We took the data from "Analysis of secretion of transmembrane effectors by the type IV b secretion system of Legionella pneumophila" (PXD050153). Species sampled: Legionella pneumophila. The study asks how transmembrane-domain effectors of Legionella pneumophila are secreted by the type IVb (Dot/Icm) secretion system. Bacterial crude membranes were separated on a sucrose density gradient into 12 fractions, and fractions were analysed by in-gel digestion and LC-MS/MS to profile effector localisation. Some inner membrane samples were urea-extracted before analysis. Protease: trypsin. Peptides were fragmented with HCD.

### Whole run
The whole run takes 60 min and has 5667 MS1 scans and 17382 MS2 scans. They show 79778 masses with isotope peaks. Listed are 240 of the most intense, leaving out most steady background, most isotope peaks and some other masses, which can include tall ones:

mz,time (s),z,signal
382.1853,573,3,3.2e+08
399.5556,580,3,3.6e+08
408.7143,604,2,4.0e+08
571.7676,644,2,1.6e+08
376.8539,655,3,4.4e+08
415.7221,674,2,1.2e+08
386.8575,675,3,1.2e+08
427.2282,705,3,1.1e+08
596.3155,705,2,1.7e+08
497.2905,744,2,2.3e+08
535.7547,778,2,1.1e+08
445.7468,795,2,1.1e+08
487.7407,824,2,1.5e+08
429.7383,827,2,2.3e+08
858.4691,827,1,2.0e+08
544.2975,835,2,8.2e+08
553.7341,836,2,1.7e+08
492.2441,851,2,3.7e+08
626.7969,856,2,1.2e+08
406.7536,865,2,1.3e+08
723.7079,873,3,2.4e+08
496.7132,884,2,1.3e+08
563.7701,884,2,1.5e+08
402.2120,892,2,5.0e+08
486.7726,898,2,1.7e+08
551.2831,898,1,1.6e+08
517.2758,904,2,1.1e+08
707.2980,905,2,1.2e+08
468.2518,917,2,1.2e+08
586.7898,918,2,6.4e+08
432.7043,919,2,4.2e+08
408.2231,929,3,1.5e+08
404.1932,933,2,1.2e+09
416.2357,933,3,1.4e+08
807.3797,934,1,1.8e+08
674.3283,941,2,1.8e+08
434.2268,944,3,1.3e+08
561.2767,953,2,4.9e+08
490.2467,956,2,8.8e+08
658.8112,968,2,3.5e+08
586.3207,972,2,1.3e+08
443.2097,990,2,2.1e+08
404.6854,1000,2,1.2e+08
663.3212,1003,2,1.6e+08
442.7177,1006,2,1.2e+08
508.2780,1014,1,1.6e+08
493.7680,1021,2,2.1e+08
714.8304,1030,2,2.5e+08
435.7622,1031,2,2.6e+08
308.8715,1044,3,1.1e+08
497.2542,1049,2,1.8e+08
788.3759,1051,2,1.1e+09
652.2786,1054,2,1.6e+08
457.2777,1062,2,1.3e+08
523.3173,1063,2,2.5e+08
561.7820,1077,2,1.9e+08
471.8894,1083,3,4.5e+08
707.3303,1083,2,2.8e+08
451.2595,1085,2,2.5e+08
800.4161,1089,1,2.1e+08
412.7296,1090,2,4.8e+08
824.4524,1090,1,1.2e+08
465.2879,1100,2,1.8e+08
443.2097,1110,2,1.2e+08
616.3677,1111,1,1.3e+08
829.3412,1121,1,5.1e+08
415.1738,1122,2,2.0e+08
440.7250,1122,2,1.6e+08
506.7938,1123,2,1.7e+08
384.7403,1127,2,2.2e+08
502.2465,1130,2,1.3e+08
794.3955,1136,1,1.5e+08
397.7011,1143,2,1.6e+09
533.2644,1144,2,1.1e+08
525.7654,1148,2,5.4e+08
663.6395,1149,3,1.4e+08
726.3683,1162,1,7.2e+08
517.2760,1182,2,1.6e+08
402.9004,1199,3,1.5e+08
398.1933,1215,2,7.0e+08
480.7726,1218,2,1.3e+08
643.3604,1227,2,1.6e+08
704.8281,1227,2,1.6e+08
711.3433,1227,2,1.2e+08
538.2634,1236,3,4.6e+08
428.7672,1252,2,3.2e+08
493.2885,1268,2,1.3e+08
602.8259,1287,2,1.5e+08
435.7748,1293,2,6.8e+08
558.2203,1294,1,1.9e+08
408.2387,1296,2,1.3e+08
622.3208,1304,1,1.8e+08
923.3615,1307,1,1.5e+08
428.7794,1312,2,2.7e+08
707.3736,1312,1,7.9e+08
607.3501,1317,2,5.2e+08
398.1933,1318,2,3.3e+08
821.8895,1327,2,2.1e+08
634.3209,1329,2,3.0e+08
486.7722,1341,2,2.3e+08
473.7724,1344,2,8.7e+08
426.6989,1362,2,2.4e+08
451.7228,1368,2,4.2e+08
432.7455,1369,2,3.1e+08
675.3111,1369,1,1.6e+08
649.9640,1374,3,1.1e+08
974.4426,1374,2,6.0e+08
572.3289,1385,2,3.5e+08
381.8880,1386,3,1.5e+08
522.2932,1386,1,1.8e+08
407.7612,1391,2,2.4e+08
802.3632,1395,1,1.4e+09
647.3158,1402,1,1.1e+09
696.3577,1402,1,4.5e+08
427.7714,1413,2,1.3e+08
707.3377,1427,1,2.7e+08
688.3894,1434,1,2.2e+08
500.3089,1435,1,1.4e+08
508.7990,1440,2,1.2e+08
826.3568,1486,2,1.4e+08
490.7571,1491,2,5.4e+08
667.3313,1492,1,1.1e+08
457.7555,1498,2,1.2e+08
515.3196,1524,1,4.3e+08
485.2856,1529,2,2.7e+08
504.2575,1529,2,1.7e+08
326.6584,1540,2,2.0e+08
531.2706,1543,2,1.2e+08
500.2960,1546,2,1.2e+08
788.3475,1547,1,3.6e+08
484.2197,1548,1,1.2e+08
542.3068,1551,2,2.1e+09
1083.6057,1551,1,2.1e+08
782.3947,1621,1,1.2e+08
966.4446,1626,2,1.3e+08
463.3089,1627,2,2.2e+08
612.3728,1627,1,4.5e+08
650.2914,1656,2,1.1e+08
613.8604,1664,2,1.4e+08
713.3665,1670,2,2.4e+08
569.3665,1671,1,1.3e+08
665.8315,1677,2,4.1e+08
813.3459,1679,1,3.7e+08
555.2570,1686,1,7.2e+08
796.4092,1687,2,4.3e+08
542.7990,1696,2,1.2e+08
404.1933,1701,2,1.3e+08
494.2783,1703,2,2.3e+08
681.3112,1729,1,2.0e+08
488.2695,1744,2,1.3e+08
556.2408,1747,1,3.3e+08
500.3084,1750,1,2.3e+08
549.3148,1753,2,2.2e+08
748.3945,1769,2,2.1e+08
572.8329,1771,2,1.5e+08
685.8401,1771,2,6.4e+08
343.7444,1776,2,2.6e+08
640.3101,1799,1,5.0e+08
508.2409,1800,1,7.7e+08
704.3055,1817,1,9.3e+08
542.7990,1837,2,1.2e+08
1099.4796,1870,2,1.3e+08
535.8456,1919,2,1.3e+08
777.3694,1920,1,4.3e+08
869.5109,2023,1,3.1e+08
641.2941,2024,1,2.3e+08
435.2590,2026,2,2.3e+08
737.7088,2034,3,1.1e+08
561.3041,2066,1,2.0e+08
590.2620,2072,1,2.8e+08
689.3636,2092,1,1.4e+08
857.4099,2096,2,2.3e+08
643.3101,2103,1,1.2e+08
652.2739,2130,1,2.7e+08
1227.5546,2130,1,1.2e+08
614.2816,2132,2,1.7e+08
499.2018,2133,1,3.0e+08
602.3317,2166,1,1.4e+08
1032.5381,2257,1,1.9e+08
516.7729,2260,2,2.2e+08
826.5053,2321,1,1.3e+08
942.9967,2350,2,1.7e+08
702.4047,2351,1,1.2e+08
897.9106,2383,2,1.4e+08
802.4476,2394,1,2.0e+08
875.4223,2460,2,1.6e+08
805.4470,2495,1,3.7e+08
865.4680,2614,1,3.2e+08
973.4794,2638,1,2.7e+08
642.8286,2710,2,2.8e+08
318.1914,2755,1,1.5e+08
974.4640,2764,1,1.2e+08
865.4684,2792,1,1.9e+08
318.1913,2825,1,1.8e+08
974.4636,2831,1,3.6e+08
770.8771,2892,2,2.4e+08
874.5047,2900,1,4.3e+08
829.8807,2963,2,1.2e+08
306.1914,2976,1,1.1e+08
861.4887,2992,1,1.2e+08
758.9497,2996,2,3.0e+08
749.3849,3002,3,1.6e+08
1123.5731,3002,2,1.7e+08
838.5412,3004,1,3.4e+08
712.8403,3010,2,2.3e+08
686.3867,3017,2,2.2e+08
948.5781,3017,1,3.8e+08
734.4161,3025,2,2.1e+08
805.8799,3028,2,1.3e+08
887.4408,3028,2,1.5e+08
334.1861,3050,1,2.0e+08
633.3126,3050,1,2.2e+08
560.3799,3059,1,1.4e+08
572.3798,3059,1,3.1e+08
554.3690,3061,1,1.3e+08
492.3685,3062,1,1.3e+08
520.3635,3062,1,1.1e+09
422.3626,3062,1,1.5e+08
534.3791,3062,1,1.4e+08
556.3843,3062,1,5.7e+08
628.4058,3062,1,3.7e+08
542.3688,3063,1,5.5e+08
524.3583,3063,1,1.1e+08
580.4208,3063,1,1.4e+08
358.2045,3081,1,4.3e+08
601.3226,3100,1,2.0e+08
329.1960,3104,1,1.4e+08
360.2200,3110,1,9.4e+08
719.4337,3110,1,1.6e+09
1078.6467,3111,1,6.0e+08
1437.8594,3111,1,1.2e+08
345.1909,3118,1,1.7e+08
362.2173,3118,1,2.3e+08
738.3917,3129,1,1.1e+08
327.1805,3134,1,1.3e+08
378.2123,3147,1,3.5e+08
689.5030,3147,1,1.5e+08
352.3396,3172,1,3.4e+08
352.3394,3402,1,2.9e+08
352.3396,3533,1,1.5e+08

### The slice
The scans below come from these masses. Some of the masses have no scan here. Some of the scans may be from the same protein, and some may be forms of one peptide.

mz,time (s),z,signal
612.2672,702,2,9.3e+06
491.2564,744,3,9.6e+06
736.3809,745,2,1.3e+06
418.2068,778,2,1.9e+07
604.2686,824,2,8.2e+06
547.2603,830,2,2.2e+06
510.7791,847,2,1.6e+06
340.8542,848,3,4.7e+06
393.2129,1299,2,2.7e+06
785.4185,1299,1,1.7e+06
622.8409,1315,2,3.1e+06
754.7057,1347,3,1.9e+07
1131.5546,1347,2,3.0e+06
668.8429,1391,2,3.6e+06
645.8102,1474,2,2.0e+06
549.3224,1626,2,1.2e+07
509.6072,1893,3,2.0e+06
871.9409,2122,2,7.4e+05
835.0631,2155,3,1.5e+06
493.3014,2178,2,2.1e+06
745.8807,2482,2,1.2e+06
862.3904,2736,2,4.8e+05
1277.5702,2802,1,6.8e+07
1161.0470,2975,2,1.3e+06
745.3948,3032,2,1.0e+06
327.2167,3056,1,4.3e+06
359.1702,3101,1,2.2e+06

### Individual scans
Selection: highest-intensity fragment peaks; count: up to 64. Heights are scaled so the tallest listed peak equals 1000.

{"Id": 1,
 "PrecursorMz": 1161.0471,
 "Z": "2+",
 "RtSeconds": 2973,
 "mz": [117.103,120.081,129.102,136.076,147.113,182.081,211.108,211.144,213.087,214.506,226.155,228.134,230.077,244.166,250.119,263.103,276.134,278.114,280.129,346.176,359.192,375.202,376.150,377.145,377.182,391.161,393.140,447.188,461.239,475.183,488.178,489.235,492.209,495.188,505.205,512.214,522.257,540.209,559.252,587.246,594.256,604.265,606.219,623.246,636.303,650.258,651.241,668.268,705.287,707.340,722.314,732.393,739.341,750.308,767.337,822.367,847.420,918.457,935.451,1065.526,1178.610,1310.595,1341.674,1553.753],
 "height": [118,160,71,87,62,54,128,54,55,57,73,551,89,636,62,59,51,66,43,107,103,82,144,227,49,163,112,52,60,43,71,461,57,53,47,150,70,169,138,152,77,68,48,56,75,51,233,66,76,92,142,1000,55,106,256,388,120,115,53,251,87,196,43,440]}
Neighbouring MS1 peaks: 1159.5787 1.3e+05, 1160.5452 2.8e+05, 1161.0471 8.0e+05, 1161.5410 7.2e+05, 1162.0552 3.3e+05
Annotated peaks: none
Proposed peptides: none found

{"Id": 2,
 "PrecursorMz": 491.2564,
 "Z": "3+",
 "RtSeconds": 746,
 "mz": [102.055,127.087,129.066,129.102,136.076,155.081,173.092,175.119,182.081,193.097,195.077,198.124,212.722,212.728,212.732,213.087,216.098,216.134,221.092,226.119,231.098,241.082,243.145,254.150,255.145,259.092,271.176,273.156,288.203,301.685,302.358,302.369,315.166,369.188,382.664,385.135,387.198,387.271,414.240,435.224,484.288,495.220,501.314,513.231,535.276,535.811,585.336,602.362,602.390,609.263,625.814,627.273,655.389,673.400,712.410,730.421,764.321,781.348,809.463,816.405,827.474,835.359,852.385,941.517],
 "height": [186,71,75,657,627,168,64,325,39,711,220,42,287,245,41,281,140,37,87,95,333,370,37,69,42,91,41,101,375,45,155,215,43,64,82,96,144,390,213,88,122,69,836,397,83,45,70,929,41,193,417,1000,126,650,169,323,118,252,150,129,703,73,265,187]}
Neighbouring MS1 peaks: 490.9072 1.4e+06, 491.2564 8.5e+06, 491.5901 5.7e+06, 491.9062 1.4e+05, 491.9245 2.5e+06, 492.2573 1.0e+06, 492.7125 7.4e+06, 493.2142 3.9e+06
Annotated peaks:
175.119,y1 +R
288.203,y2 +L
387.271,y3 +V
501.314,y4 +N
602.362,y5 +T
301.685,y5++
673.400,y6 +A
730.421,y7 +G
827.474,y8 +P
414.240,y8++
941.517,y9 +N
259.092,b2 +EE
271.176,y2-NH3
484.288,y4-NH3
585.336,y5-NH3
655.389,y6-H2O
712.410,y7-H2O
809.463,y8-H2O
241.082,b2-H2O
385.135,b4-H2O
513.231,b5-H2O
627.273,b6-H2O
781.348,b8-H2O
852.385,b9-H2O
102.055,a1
231.098,a2
127.087,PG-CO internal
129.066,GA internal
155.081,PG internal
173.092,AT internal
198.124,SK-H2O internal
216.098,TN internal
216.134,SK internal
226.119,PGA internal
243.145,KN internal
255.145,GSK-H2O internal
273.156,GSK internal
315.166,TNV internal
387.198,GSKN internal
Proposed peptides:
  EEGSKNPGATNVLR	0.99
Protein: Glycerol-3-phosphate acyltransferase (plsY, Q5ZT09)

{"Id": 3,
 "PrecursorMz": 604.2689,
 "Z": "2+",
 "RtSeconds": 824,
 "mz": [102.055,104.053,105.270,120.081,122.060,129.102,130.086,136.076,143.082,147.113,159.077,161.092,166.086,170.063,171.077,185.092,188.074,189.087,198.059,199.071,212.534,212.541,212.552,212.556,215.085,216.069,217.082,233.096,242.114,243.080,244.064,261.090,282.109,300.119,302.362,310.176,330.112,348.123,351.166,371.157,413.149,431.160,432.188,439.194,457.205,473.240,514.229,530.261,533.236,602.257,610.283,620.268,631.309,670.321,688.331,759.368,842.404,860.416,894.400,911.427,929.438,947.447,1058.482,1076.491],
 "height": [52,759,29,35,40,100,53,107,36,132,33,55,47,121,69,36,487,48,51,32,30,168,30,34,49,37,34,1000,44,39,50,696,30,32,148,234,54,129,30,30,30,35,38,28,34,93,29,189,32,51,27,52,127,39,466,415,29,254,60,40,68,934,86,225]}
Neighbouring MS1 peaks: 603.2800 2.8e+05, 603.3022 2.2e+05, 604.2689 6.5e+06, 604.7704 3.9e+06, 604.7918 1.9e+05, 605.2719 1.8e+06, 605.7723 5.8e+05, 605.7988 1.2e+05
Annotated peaks:
147.113,y1 +K
310.176,y2 +Y
473.240,y3 +Y
530.261,y4 +G
631.309,y5 +T
688.331,y6 +G
759.368,y7 +A
860.416,y8 +T
947.447,y9 +S
1076.491,y10 +E
261.090,b2 +ME
348.123,b3 +S
129.102,y1-H2O
130.086,y1-NH3
670.321,y6-H2O
842.404,y8-H2O
929.438,y9-H2O
1058.482,y10-H2O
243.080,b2-H2O
330.112,b3-H2O
431.160,b4-H2O
233.096,a2
159.077,GT internal
161.092,ST-CO internal
171.077,ST-H2O internal
189.087,ST internal
199.071,ES-H2O internal
217.082,ES internal
102.055,immonium E
104.053,immonium M
136.076,immonium Y
Proposed peptides:
  MESTAGTGYYK	0.99
Protein: Large ribosomal subunit protein bL33 (rpmG, Q5ZY94)

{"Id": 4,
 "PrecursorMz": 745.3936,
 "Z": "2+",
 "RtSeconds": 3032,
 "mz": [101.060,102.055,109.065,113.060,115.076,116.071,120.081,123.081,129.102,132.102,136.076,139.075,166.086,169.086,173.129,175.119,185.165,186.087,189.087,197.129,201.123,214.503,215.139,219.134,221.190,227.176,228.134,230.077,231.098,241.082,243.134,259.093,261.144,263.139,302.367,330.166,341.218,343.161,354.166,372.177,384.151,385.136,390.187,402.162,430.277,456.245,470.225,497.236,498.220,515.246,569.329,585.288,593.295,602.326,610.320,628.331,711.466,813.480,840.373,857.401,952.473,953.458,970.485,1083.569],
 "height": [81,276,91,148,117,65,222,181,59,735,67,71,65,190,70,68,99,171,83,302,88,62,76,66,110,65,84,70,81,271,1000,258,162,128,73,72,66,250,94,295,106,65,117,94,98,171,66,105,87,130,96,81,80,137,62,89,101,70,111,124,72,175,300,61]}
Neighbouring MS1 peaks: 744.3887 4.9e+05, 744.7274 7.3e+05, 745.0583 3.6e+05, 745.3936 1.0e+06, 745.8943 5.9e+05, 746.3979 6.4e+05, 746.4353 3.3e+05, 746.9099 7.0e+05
Annotated peaks: none
Proposed peptides: unknown

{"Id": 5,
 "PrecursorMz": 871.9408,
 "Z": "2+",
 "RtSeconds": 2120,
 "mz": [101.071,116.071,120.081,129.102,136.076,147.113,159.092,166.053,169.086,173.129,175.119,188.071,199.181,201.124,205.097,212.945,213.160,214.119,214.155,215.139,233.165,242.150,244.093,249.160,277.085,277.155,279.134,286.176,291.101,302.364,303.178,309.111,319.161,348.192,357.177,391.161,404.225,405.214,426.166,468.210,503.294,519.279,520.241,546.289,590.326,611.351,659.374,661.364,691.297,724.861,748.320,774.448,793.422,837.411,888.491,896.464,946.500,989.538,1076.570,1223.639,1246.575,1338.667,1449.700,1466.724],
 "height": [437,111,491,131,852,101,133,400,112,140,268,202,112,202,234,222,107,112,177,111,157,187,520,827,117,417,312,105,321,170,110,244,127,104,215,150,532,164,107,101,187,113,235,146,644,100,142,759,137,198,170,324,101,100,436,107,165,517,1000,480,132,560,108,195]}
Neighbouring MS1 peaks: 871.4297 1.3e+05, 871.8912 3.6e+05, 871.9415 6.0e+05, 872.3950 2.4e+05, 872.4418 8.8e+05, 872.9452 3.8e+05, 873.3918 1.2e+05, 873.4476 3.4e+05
Annotated peaks: none
Proposed peptides: no confident match

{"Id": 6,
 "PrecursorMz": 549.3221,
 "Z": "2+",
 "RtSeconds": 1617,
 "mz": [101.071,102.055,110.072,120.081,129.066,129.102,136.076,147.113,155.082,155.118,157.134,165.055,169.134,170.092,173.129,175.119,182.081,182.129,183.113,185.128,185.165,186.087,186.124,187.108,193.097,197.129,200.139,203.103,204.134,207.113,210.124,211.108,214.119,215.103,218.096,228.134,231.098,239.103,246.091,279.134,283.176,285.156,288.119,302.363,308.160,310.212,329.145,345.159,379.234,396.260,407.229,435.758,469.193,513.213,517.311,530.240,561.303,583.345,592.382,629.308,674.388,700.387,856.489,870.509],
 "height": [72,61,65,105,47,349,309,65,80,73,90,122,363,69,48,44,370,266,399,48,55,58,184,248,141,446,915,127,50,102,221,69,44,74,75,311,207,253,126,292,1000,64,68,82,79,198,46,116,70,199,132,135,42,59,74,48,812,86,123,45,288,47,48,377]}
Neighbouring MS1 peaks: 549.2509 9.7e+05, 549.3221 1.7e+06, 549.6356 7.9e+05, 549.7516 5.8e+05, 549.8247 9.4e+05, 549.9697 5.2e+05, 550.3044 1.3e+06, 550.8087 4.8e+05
Annotated peaks:
182.081,y1 +Y
279.134,y2 +P
407.229,y3 +K
561.303,y5 +PG
674.388,y6 +L
870.509,y8 +PV
435.758,y8++
228.134,b2 +QV
210.124,b2-H2O
211.108,b2-NH3
308.160,b3-NH3
101.071,a1
200.139,a2
283.176,PGK internal
310.212,PVL internal
396.260,LPGK internal
592.382,PVLPGK internal
136.076,immonium Y
Proposed peptides:
  QVPVLPGKPY	0.99
Protein: SGNH/GDSL hydrolase family protein (JBJ86_04115, A0AAN5SZZ7)

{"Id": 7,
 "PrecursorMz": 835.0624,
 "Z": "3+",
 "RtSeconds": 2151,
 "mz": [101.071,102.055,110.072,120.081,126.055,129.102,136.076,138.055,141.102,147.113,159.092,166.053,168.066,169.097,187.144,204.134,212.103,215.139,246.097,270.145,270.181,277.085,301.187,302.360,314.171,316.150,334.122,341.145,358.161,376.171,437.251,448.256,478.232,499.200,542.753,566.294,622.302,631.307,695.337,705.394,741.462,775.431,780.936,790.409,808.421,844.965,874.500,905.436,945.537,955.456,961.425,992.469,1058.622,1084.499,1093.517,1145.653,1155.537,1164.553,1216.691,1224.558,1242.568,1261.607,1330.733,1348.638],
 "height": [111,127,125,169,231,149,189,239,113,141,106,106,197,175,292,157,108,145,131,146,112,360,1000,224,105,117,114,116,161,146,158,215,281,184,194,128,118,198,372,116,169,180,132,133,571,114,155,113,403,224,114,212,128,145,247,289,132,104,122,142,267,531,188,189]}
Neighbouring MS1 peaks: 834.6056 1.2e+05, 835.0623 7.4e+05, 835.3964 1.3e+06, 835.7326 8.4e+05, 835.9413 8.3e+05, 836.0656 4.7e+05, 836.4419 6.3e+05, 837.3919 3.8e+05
Annotated peaks:
147.113,y1 +K
204.134,y2 +G
301.187,y3 +P
448.256,y4 +F
905.436,y8
992.469,y9 +S
1093.517,y10 +T
1164.553,y11 +A
1261.607,y12 +P
631.307,y12++
1348.638,y13 +S
437.251,b4
566.294,b5 +E
695.337,b6 +E
808.421,b7 +I
955.456,b8 +M[Oxidation]
478.232,b8++
1084.499,b9 +E
542.753,b9++
1155.537,b10 +A
1242.568,b11 +S
129.102,y1-H2O
622.302,y12-H2O++
790.409,b7-H2O
1224.558,b11-H2O
141.102,PA-CO internal
169.097,PA internal
270.145,PAT internal
277.085,M[Oxidation]E internal
101.071,immonium Q
102.055,immonium E
110.072,immonium H
120.081,immonium F
Proposed peptides:
  HSVIEEIM[Oxidation]EASPATSAEQEFPGK	0.99
Protein: Glycerol-3-phosphate acyltransferase (plsY, Q5ZT09)

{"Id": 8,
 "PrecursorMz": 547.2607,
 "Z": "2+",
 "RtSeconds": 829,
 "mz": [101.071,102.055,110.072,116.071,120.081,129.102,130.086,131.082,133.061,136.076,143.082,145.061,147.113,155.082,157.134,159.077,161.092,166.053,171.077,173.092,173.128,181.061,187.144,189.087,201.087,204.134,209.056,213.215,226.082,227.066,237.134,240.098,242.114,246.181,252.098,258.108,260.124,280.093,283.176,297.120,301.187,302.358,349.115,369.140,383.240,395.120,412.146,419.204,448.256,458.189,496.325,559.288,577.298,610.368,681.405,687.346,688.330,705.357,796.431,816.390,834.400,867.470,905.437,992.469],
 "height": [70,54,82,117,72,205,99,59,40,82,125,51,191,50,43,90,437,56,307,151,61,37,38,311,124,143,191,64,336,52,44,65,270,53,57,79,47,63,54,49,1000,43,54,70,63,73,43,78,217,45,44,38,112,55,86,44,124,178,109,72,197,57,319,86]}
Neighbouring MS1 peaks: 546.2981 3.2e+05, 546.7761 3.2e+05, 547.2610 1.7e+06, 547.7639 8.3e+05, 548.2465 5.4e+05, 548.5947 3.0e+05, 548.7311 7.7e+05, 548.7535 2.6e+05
Relative to scan 7, this peptide measures about 1409.66 Da lighter. Shared peaks include that scan's y1, y2, y3, y4, y8 and y9.
Annotated peaks:
147.113,y1 +K
204.134,y2 +G
301.187,y3 +P
448.256,y4 +F
577.298,y5 +E
705.357,y6 +Q
834.400,y7 +E
905.437,y8 +A
992.469,y9 +S
189.087,b2 +TS
260.124,b3 +A
129.102,y1-H2O
130.086,y1-NH3
283.176,y3-H2O
559.288,y5-H2O
687.346,y6-H2O
688.330,y6-NH3
816.390,y7-H2O
171.077,b2-H2O
242.114,b3-H2O
161.092,a2
131.082,SA-CO internal
155.082,PG internal
159.077,SA internal
173.092,AE-CO internal
201.087,AE internal
240.098,EQ-H2O internal
258.108,EQ internal
458.189,AEQE internal
101.071,immonium Q
102.055,immonium E
120.081,immonium F
Proposed peptides:
  TSAEQEFPGK	0.99
Protein: Glycerol-3-phosphate acyltransferase (plsY, Q5ZT09)

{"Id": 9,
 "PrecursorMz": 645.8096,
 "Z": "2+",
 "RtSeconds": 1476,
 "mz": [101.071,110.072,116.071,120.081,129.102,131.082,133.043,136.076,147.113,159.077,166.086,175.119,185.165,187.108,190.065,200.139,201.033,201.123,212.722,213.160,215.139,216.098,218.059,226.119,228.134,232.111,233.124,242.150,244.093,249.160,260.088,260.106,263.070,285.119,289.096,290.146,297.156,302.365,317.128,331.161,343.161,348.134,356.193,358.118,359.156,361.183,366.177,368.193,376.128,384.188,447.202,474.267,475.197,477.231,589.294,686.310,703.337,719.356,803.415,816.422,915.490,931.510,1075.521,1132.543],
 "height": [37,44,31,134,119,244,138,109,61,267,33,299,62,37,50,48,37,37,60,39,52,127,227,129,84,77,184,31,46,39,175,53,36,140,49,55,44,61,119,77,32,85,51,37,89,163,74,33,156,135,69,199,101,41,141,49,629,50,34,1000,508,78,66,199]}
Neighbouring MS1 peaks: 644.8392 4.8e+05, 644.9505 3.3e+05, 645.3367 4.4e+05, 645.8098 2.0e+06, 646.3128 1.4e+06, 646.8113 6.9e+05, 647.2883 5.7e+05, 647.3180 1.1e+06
Annotated peaks:
175.119,y1 +R
290.146,y2 +D
361.183,y3 +A
474.267,y4 +I
589.294,y5 +D
703.337,y6 +N
816.422,y7 +I
915.490,y8 +V
1075.521,y9 +C[Carbamidomethyl]
1132.543,y10 +G
159.077,b2 +SA
216.098,b3 +G
376.128,b4 +C[Carbamidomethyl]
475.197,b5 +V
686.310,y6-NH3
358.118,b4-H2O
131.082,a2
348.134,a4
447.202,a5
185.165,VI-CO internal
190.065,GC[Carbamidomethyl]-CO internal
200.139,IN-CO internal
213.160,VI internal
218.059,GC[Carbamidomethyl] internal
228.134,IN internal
232.111,C[Carbamidomethyl]V-CO internal
260.106,C[Carbamidomethyl]V internal
289.096,AGC[Carbamidomethyl] internal
317.128,GC[Carbamidomethyl]V internal
343.161,IND internal
133.043,immonium C(cam)
Proposed peptides:
  SAGC[Carbamidomethyl]VINDIADR	0.99
Protein: 4-hydroxybenzoate octaprenyltransferase (ubiA, Q5ZVL0)

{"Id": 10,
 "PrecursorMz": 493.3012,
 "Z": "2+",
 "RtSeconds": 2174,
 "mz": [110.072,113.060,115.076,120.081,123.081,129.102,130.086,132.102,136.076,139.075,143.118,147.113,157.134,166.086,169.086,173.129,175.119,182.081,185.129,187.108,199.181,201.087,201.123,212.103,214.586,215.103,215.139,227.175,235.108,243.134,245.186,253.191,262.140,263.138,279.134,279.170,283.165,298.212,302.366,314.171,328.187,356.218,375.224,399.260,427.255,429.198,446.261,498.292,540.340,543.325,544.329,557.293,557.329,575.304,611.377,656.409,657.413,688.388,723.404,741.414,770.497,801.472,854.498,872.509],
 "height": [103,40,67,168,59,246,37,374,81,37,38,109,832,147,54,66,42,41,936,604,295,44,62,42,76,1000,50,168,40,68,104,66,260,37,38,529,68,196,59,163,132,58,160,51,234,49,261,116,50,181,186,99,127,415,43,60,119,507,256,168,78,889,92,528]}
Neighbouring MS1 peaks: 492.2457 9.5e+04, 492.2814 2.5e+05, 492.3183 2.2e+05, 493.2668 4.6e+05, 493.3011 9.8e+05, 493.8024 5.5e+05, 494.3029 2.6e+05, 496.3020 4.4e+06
Annotated peaks:
147.113,y1 +K
262.140,y2 +D
375.224,y3 +I
446.261,y4 +A
575.304,y5 +E
688.388,y6 +L
801.472,y7 +L
872.509,y8 +A
185.129,b2 +IA
298.212,b3 +L
540.340,b5 +LE
611.377,b6 +A
129.102,y1-H2O
130.086,y1-NH3
557.293,y5-H2O
854.498,y8-H2O
157.134,a2
199.181,LL-CO internal
201.087,EA internal
215.139,LE-CO internal
227.175,LL internal
243.134,LE internal
314.171,LEA internal
356.218,LLE internal
427.255,ALLE internal
429.198,EAID internal
Proposed peptides:
  IALLEAIDK	0.99
Protein: Metalloprotease TldD (tldD, A0AAN5PG15)

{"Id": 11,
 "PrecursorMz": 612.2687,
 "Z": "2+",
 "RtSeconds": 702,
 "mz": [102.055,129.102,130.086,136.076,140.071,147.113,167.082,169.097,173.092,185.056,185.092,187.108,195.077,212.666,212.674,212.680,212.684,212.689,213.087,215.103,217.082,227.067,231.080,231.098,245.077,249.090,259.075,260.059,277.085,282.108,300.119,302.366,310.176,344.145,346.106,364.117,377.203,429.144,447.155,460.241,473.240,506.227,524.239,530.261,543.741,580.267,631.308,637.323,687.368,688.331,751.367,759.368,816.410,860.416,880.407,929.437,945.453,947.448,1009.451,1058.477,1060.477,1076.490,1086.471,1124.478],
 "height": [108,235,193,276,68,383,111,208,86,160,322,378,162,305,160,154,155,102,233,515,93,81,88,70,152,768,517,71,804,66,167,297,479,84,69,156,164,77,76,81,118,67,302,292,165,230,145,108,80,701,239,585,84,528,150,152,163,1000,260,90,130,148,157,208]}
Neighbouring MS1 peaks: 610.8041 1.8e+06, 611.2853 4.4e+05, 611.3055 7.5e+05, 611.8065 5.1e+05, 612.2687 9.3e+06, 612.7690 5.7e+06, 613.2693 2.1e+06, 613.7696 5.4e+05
Compared with scan 3, this peptide measures about 16.00 Da heavier. Recurring here: scan 3's y3, y4, y5, y6, y7, y8, y9 and y10. Moved by the same mass: scan 3's b2 to 277.085, b3 to 364.117.
Annotated peaks:
147.113,y1 +K
310.176,y2 +Y
473.240,y3 +Y
530.261,y4 +G
631.308,y5 +T
688.331,y6 +G
759.368,y7 +A
860.416,y8 +T
947.448,y9 +S
1076.490,y10 +E
277.085,b2 +M[Oxidation]E
364.117,b3 +S
129.102,y1-H2O
130.086,y1-NH3
929.437,y9-H2O
1058.477,y10-H2O
213.087,b2-CH4SO
259.075,b2-H2O
300.119,b3-CH4SO
346.106,b3-H2O
447.155,b4-H2O
249.090,a2
580.267,precursor-CH4SO++
173.092,TA internal
217.082,ES internal
102.055,immonium E
136.076,immonium Y
Proposed peptides:
  M[Oxidation]ESTAGTGYYK	0.99
Protein: Large ribosomal subunit protein bL33 (rpmG, Q5ZY94)
Probable second peptide in the scan: VDEENIM[Oxidation]TEK/2 at m/z 612.28, with b2 215.103, b3 344.145, y3 377.203, y4 524.239, y5 637.323, y6 751.367, y7 880.407, y8 1009.451, y9 1124.478

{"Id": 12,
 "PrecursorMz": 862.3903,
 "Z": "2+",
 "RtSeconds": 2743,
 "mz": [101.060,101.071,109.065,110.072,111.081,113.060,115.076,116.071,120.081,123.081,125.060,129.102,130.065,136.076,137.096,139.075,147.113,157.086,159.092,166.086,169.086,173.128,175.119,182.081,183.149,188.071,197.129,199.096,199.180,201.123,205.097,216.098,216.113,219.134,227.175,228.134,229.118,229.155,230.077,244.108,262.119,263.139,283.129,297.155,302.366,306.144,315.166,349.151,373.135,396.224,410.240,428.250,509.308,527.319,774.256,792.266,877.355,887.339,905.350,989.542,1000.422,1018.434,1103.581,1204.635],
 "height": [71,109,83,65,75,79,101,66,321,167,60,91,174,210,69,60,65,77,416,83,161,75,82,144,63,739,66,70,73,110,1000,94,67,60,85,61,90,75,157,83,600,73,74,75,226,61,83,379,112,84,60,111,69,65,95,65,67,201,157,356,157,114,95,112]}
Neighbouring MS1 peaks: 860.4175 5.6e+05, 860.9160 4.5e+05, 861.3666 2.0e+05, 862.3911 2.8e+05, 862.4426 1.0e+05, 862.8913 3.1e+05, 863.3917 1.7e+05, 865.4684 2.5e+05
Annotated peaks: none
Proposed peptides: no reliable match

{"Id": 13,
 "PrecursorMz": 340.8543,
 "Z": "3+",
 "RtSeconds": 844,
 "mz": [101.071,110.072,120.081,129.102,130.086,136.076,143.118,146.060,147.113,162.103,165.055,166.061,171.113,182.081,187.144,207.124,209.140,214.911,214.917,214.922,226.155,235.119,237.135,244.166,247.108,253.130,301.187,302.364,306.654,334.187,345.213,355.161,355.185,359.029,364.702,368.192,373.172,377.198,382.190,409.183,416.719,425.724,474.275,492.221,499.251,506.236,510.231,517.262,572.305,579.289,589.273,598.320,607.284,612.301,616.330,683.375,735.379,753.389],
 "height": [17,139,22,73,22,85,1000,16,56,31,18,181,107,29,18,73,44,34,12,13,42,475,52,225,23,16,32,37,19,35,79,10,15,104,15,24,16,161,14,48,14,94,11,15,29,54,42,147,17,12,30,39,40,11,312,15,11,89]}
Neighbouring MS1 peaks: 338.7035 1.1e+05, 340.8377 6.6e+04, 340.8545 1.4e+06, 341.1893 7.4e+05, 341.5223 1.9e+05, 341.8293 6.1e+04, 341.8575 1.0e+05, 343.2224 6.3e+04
Annotated peaks:
147.113,y1 +K
244.166,y2 +P
345.213,y3 +T
517.262,y5 +GD
616.330,y6 +V
753.389,y7 +H
377.198,y7++
425.724,y8++ +P
171.113,b2 +GI
129.102,y1-H2O
130.086,y1-NH3
226.155,y2-H2O
499.251,y5-H2O
598.320,y6-H2O
735.379,y7-H2O
368.192,y7-H2O++
416.719,y8-H2O++
143.118,a2
207.124,PH-CO internal
209.140,HV-CO internal
235.119,PH internal
237.135,HV internal
334.187,PHV internal
373.172,VGDT internal
409.183,HVGD internal
506.236,PHVGD internal
607.284,PHVGDT internal
110.072,immonium H
Proposed peptides:
  GIPHVGDTPK	0.99
Protein: SGNH/GDSL hydrolase family protein (JBJ86_04115, A0AAN5SZZ7)

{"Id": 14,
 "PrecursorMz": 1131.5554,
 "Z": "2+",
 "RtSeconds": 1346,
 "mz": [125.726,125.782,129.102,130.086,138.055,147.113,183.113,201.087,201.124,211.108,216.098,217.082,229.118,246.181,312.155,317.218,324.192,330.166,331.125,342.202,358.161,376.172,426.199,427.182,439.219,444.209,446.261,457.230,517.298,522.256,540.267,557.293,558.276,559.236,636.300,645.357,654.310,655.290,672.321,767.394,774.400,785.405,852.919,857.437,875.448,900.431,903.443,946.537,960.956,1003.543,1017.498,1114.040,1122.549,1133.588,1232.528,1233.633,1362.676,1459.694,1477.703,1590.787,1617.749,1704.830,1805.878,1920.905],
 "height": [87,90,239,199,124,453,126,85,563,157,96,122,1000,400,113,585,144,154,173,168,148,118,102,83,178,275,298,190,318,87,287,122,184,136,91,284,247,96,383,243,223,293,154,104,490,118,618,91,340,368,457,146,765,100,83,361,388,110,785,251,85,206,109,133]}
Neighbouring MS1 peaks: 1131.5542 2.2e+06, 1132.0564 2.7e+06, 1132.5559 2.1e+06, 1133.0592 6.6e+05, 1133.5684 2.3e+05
Annotated peaks:
147.113,y1 +K
246.181,y2 +V
317.218,y3 +A
446.261,y4 +E
517.298,y5 +A
645.357,y6 +Q
774.400,y7 +E
875.448,y8 +T
1003.543,y9 +K
1233.633,y11 +TE
1362.676,y12 +E
1477.703,y13 +D
1590.787,y14 +I
1704.830,y15 +N
852.919,y15++
1805.878,y16 +T
903.443,y16++
1920.905,y17 +D
960.956,y17++
1017.498,y18++ +I
229.118,b2 +EV
342.202,b3 +I
457.230,b4 +D
558.276,b5 +T
672.321,b6 +N
785.405,b7 +I
900.431,b8 +D
1617.749,b14
129.102,y1-H2O
130.086,y1-NH3
857.437,y8-H2O
1459.694,y13-H2O
211.108,b2-H2O
324.192,b3-H2O
439.219,b4-H2O
540.267,b5-H2O
654.310,b6-H2O
655.290,b6-NH3
767.394,b7-H2O
201.124,a2
1122.549,precursor-H2O++
201.087,AE internal
216.098,TN internal
217.082,DT internal
312.155,IDT-H2O internal
330.166,IDT internal
331.125,DTN internal
358.161,IDE internal
444.209,IDTN internal
Proposed peptides:
  EVIDTNIDETEKTEQAEAVK	0.99
Protein: Glycerol-3-phosphate acyltransferase (plsY, Q5ZT09)

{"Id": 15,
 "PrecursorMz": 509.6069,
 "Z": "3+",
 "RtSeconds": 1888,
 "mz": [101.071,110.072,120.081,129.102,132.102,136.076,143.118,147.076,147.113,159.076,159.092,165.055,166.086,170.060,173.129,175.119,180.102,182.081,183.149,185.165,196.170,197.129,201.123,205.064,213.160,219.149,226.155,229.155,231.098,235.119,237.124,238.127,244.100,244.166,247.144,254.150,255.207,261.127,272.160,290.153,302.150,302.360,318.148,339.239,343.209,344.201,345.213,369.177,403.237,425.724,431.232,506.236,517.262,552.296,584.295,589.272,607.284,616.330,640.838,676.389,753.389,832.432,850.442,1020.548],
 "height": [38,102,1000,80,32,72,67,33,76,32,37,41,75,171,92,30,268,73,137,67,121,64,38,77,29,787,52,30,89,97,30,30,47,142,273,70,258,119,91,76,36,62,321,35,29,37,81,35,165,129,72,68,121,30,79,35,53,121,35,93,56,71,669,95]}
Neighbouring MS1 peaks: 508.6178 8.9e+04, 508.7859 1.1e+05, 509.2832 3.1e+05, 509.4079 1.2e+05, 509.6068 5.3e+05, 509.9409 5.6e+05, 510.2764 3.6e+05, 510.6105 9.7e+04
Compared with scan 13, this peptide measures about 506.26 Da heavier. Recurring here: that scan's y1, y2, y3, y5, y6, y7 and y8++.
Annotated peaks:
147.113,y1 +K
244.166,y2 +P
345.213,y3 +T
517.262,y5 +GD
616.330,y6 +V
753.389,y7 +H
850.442,y8 +P
425.724,y8++
1020.548,y10 +GI
584.295,y11++ +M[Oxidation]
640.838,y12++ +I
247.144,b2 +FV
129.102,y1-H2O
226.155,y2-H2O
832.432,y8-H2O
552.296,y11-CH4SO++
219.149,a2
185.165,VI-CO internal
205.064,M[Oxidation]G internal
213.160,VI internal
235.119,PH internal
261.127,IM[Oxidation] internal
318.148,IM[Oxidation]G internal
431.232,IM[Oxidation]GI internal
506.236,PHVGD internal
607.284,PHVGDT internal
110.072,immonium H
120.081,immonium F
Proposed peptides:
  FVIM[Oxidation]GIPHVGDTPK	0.99
Protein: SGNH/GDSL hydrolase family protein (JBJ86_04115, A0AAN5SZZ7)

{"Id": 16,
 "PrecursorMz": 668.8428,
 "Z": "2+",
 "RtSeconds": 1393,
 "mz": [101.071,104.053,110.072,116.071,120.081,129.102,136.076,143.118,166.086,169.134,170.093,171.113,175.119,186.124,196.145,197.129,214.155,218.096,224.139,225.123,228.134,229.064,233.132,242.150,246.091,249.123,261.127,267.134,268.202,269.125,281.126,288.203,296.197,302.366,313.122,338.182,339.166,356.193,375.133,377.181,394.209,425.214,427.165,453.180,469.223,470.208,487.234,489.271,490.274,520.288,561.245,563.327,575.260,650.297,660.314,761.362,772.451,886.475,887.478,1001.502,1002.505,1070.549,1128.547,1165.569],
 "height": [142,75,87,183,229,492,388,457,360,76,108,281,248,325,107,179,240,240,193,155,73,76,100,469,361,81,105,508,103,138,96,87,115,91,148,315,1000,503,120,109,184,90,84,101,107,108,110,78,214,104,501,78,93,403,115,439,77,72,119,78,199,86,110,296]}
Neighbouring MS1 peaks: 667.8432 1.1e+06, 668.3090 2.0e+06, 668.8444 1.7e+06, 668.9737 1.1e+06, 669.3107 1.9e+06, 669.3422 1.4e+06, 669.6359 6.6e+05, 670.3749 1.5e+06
Annotated peaks:
175.119,y1 +R
288.203,y2 +L
886.475,y7
1001.502,y8 +D
171.113,b2 +AV
143.118,a2
101.071,immonium Q
136.076,immonium Y
887.478,y7 13C
1002.505,y8 13C
Proposed peptides:
  AVYDDNQQLLR selected as M+2	0.70
Protein: peptidoglycan glycosyltransferase (pbpC, A0AAN5PF18), if the peptide is right

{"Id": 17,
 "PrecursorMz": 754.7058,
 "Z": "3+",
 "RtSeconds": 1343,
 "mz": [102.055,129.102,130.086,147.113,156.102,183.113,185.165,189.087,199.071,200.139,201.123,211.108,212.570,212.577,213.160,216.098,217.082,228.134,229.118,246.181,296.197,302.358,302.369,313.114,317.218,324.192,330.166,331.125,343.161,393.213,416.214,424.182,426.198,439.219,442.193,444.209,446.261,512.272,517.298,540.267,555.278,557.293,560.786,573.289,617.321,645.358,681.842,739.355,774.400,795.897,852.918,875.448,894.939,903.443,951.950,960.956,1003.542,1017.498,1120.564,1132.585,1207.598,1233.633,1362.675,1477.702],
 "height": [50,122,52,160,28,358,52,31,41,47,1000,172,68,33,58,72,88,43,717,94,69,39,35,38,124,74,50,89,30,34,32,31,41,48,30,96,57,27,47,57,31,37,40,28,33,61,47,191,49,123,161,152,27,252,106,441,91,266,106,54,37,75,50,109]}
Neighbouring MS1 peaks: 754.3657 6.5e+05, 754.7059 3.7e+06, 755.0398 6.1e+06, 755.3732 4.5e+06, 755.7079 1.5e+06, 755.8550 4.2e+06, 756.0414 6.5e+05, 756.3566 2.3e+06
Same neutral mass as scan 14, in a different charge state and at about the same time. Recurring here: that scan's y9, y11, y12, y13, y15++, y16++, y17++ and y18++.
Annotated peaks:
147.113,y1 +K
246.181,y2 +V
317.218,y3 +A
446.261,y4 +E
517.298,y5 +A
645.358,y6 +Q
774.400,y7 +E
875.448,y8 +T
1003.542,y9 +K
1132.585,y10 +E
1233.633,y11 +T
617.321,y11++
1362.675,y12 +E
681.842,y12++
1477.702,y13 +D
739.355,y13++
795.897,y14++ +I
852.918,y15++ +N
903.443,y16++ +T
960.956,y17++ +D
1017.498,y18++ +I
229.118,b2 +EV
129.102,y1-H2O
130.086,y1-NH3
951.950,y17-H2O++
211.108,b2-H2O
324.192,b3-H2O
439.219,b4-H2O
540.267,b5-H2O
102.055,a1
201.123,a2
185.165,VI-CO internal
189.087,DT-CO internal
199.071,DT-H2O internal
200.139,NI-CO internal
213.160,VI internal
216.098,TN internal
217.082,DT internal
228.134,NI internal
313.114,DTN-H2O internal
330.166,IDT internal
331.125,DTN internal
343.161,NID internal
444.209,IDTN internal
Proposed peptides:
  EVIDTNIDETEKTEQAEAVK	0.99
Protein: Glycerol-3-phosphate acyltransferase (plsY, Q5ZT09)

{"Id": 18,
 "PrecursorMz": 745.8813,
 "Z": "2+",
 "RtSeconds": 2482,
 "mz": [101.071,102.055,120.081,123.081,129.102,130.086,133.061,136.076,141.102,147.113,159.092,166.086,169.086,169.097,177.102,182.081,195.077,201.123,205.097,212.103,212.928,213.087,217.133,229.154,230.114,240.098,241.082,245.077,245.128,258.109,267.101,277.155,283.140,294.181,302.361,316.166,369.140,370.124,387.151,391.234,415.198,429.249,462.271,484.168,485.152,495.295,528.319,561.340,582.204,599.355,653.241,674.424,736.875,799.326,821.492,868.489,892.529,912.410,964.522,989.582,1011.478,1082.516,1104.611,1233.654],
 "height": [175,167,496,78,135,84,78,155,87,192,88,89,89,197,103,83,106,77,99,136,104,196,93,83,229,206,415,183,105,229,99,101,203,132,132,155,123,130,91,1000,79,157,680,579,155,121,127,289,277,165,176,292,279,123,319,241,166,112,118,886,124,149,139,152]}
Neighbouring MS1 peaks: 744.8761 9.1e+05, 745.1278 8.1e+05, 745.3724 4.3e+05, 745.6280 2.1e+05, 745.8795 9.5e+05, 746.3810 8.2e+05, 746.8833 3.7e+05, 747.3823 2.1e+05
Annotated peaks:
147.113,y1 +K
294.181,y2 +F
391.234,y3 +P
462.271,y4 +A
561.340,y5 +V
674.424,y6 +L
821.492,y7 +F
892.529,y8 +A
989.582,y9 +P
495.295,y9++
1104.611,y10 +D
1233.654,y11 +E
258.109,b2 +QE
387.151,b3 +E
129.102,y1-H2O
130.086,y1-NH3
277.155,y2-NH3
240.098,b2-H2O
241.082,b2-NH3
369.140,b3-H2O
370.124,b3-NH3
484.168,b4-H2O
485.152,b4-NH3
582.204,b5-NH3
653.241,b6-NH3
799.326,b7-H2O
912.410,b8-H2O
1011.478,b9-H2O
1082.516,b10-H2O
101.071,a1
230.114,a2
736.875,precursor-H2O++
141.102,PA-CO internal
169.097,PA internal
213.087,DP internal
217.133,PF-CO internal
245.077,ED internal
245.128,PF internal
316.166,PAF internal
429.249,PAFL internal
528.319,PAFLV internal
599.355,PAFLVA internal
102.055,immonium E
120.081,immonium F
Proposed peptides:
  QEEDPAFLVAPFK	0.99
Protein: SGNH/GDSL hydrolase family protein (JBJ86_04115, A0AAN5SZZ7)

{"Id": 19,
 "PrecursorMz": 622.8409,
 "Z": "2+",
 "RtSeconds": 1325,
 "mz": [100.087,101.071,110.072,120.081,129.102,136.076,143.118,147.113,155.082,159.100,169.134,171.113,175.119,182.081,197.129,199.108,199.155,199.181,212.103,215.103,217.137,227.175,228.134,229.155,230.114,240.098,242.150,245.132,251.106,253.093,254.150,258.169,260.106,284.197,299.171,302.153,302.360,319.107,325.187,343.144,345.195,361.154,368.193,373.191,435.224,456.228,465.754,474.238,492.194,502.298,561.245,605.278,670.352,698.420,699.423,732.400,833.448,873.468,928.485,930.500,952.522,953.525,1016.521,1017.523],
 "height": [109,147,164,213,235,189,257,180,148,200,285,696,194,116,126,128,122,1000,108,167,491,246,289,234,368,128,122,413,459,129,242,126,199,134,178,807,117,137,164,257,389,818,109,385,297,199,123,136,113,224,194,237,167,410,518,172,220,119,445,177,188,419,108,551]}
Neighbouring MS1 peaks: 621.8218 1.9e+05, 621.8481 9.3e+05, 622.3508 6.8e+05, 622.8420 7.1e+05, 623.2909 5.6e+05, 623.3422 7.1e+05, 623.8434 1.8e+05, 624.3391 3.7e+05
Annotated peaks: none
Proposed peptides: no reliable match

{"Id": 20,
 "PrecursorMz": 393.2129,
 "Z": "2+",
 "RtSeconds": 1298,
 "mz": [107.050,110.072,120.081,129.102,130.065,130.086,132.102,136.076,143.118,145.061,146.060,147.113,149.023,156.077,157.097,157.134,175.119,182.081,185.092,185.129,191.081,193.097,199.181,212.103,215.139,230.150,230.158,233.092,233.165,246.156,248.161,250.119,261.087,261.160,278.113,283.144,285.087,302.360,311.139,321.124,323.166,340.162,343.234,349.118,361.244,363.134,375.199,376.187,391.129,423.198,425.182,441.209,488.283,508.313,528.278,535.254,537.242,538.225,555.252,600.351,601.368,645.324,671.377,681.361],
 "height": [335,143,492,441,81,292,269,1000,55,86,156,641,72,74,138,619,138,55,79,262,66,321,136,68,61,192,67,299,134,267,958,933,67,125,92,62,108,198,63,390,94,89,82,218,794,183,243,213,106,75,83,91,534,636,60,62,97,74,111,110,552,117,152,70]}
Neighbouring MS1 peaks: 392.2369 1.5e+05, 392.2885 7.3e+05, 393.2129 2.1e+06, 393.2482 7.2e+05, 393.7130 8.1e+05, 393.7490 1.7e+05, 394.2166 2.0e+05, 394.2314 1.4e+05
Annotated peaks:
132.102,y1 +L
671.377,y7
212.103,b2 +NP
340.162,b4 +GA
441.209,b5 +T
555.252,b6 +N
423.198,b5-H2O
537.242,b6-H2O
538.225,b6-NH3
Proposed peptides:
  NPGATNVL	0.90
Protein: Glycerol-3-phosphate acyltransferase (plsY, Q5ZT09)

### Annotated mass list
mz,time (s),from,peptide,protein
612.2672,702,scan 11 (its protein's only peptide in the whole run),M[Oxidation]ESTAGTGYYK,rpmG (rests on one peptide)
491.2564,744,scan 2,EEGSKNPGATNVLR,plsY
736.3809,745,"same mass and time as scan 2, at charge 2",EEGSKNPGATNVLR,plsY
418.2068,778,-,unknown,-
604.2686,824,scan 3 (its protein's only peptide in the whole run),MESTAGTGYYK,rpmG (rests on one peptide)
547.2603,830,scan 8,TSAEQEFPGK,plsY
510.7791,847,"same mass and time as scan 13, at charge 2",GIPHVGDTPK,SGNH/GDSL hydrolase family protein (A0AAN5SZZ7)
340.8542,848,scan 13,GIPHVGDTPK,SGNH/GDSL hydrolase family protein (A0AAN5SZZ7)
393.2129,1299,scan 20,NPGATNVL,plsY
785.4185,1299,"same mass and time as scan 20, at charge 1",NPGATNVL,plsY
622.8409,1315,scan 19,unknown,-
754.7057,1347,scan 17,EVIDTNIDETEKTEQAEAVK,plsY
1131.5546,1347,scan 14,EVIDTNIDETEKTEQAEAVK,plsY
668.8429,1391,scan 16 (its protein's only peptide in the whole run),AVYDDNQQLLR selected as M+2 (uncertain),"pbpC, if the peptide is right (rests on one peptide)"
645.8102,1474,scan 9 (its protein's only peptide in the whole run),SAGC[Carbamidomethyl]VINDIADR,ubiA (rests on one peptide)
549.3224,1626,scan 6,QVPVLPGKPY,SGNH/GDSL hydrolase family protein (A0AAN5SZZ7)
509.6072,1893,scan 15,FVIM[Oxidation]GIPHVGDTPK,SGNH/GDSL hydrolase family protein (A0AAN5SZZ7)
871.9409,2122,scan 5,unknown,-
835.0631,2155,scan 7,HSVIEEIM[Oxidation]EASPATSAEQEFPGK,plsY
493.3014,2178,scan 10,IALLEAIDK,tldD
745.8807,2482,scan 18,QEEDPAFLVAPFK,SGNH/GDSL hydrolase family protein (A0AAN5SZZ7)
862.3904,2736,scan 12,unknown,-
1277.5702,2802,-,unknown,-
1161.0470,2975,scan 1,unknown,-
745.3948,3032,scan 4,unknown,-
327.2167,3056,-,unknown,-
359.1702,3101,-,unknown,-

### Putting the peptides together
- Scans 2, 7, 8, 14, 17 and 20: 5 peptides of Glycerol-3-phosphate acyltransferase (plsY, Q5ZT09). These scans cover residues 34-47 and 197-239 of its 277 residues.
- Scans 6, 13, 15 and 18: 4 peptides of SGNH/GDSL hydrolase family protein (JBJ86_04115, A0AAN5SZZ7). These scans cover residues 53-65, 114-123 and 265-278 of its 433 residues.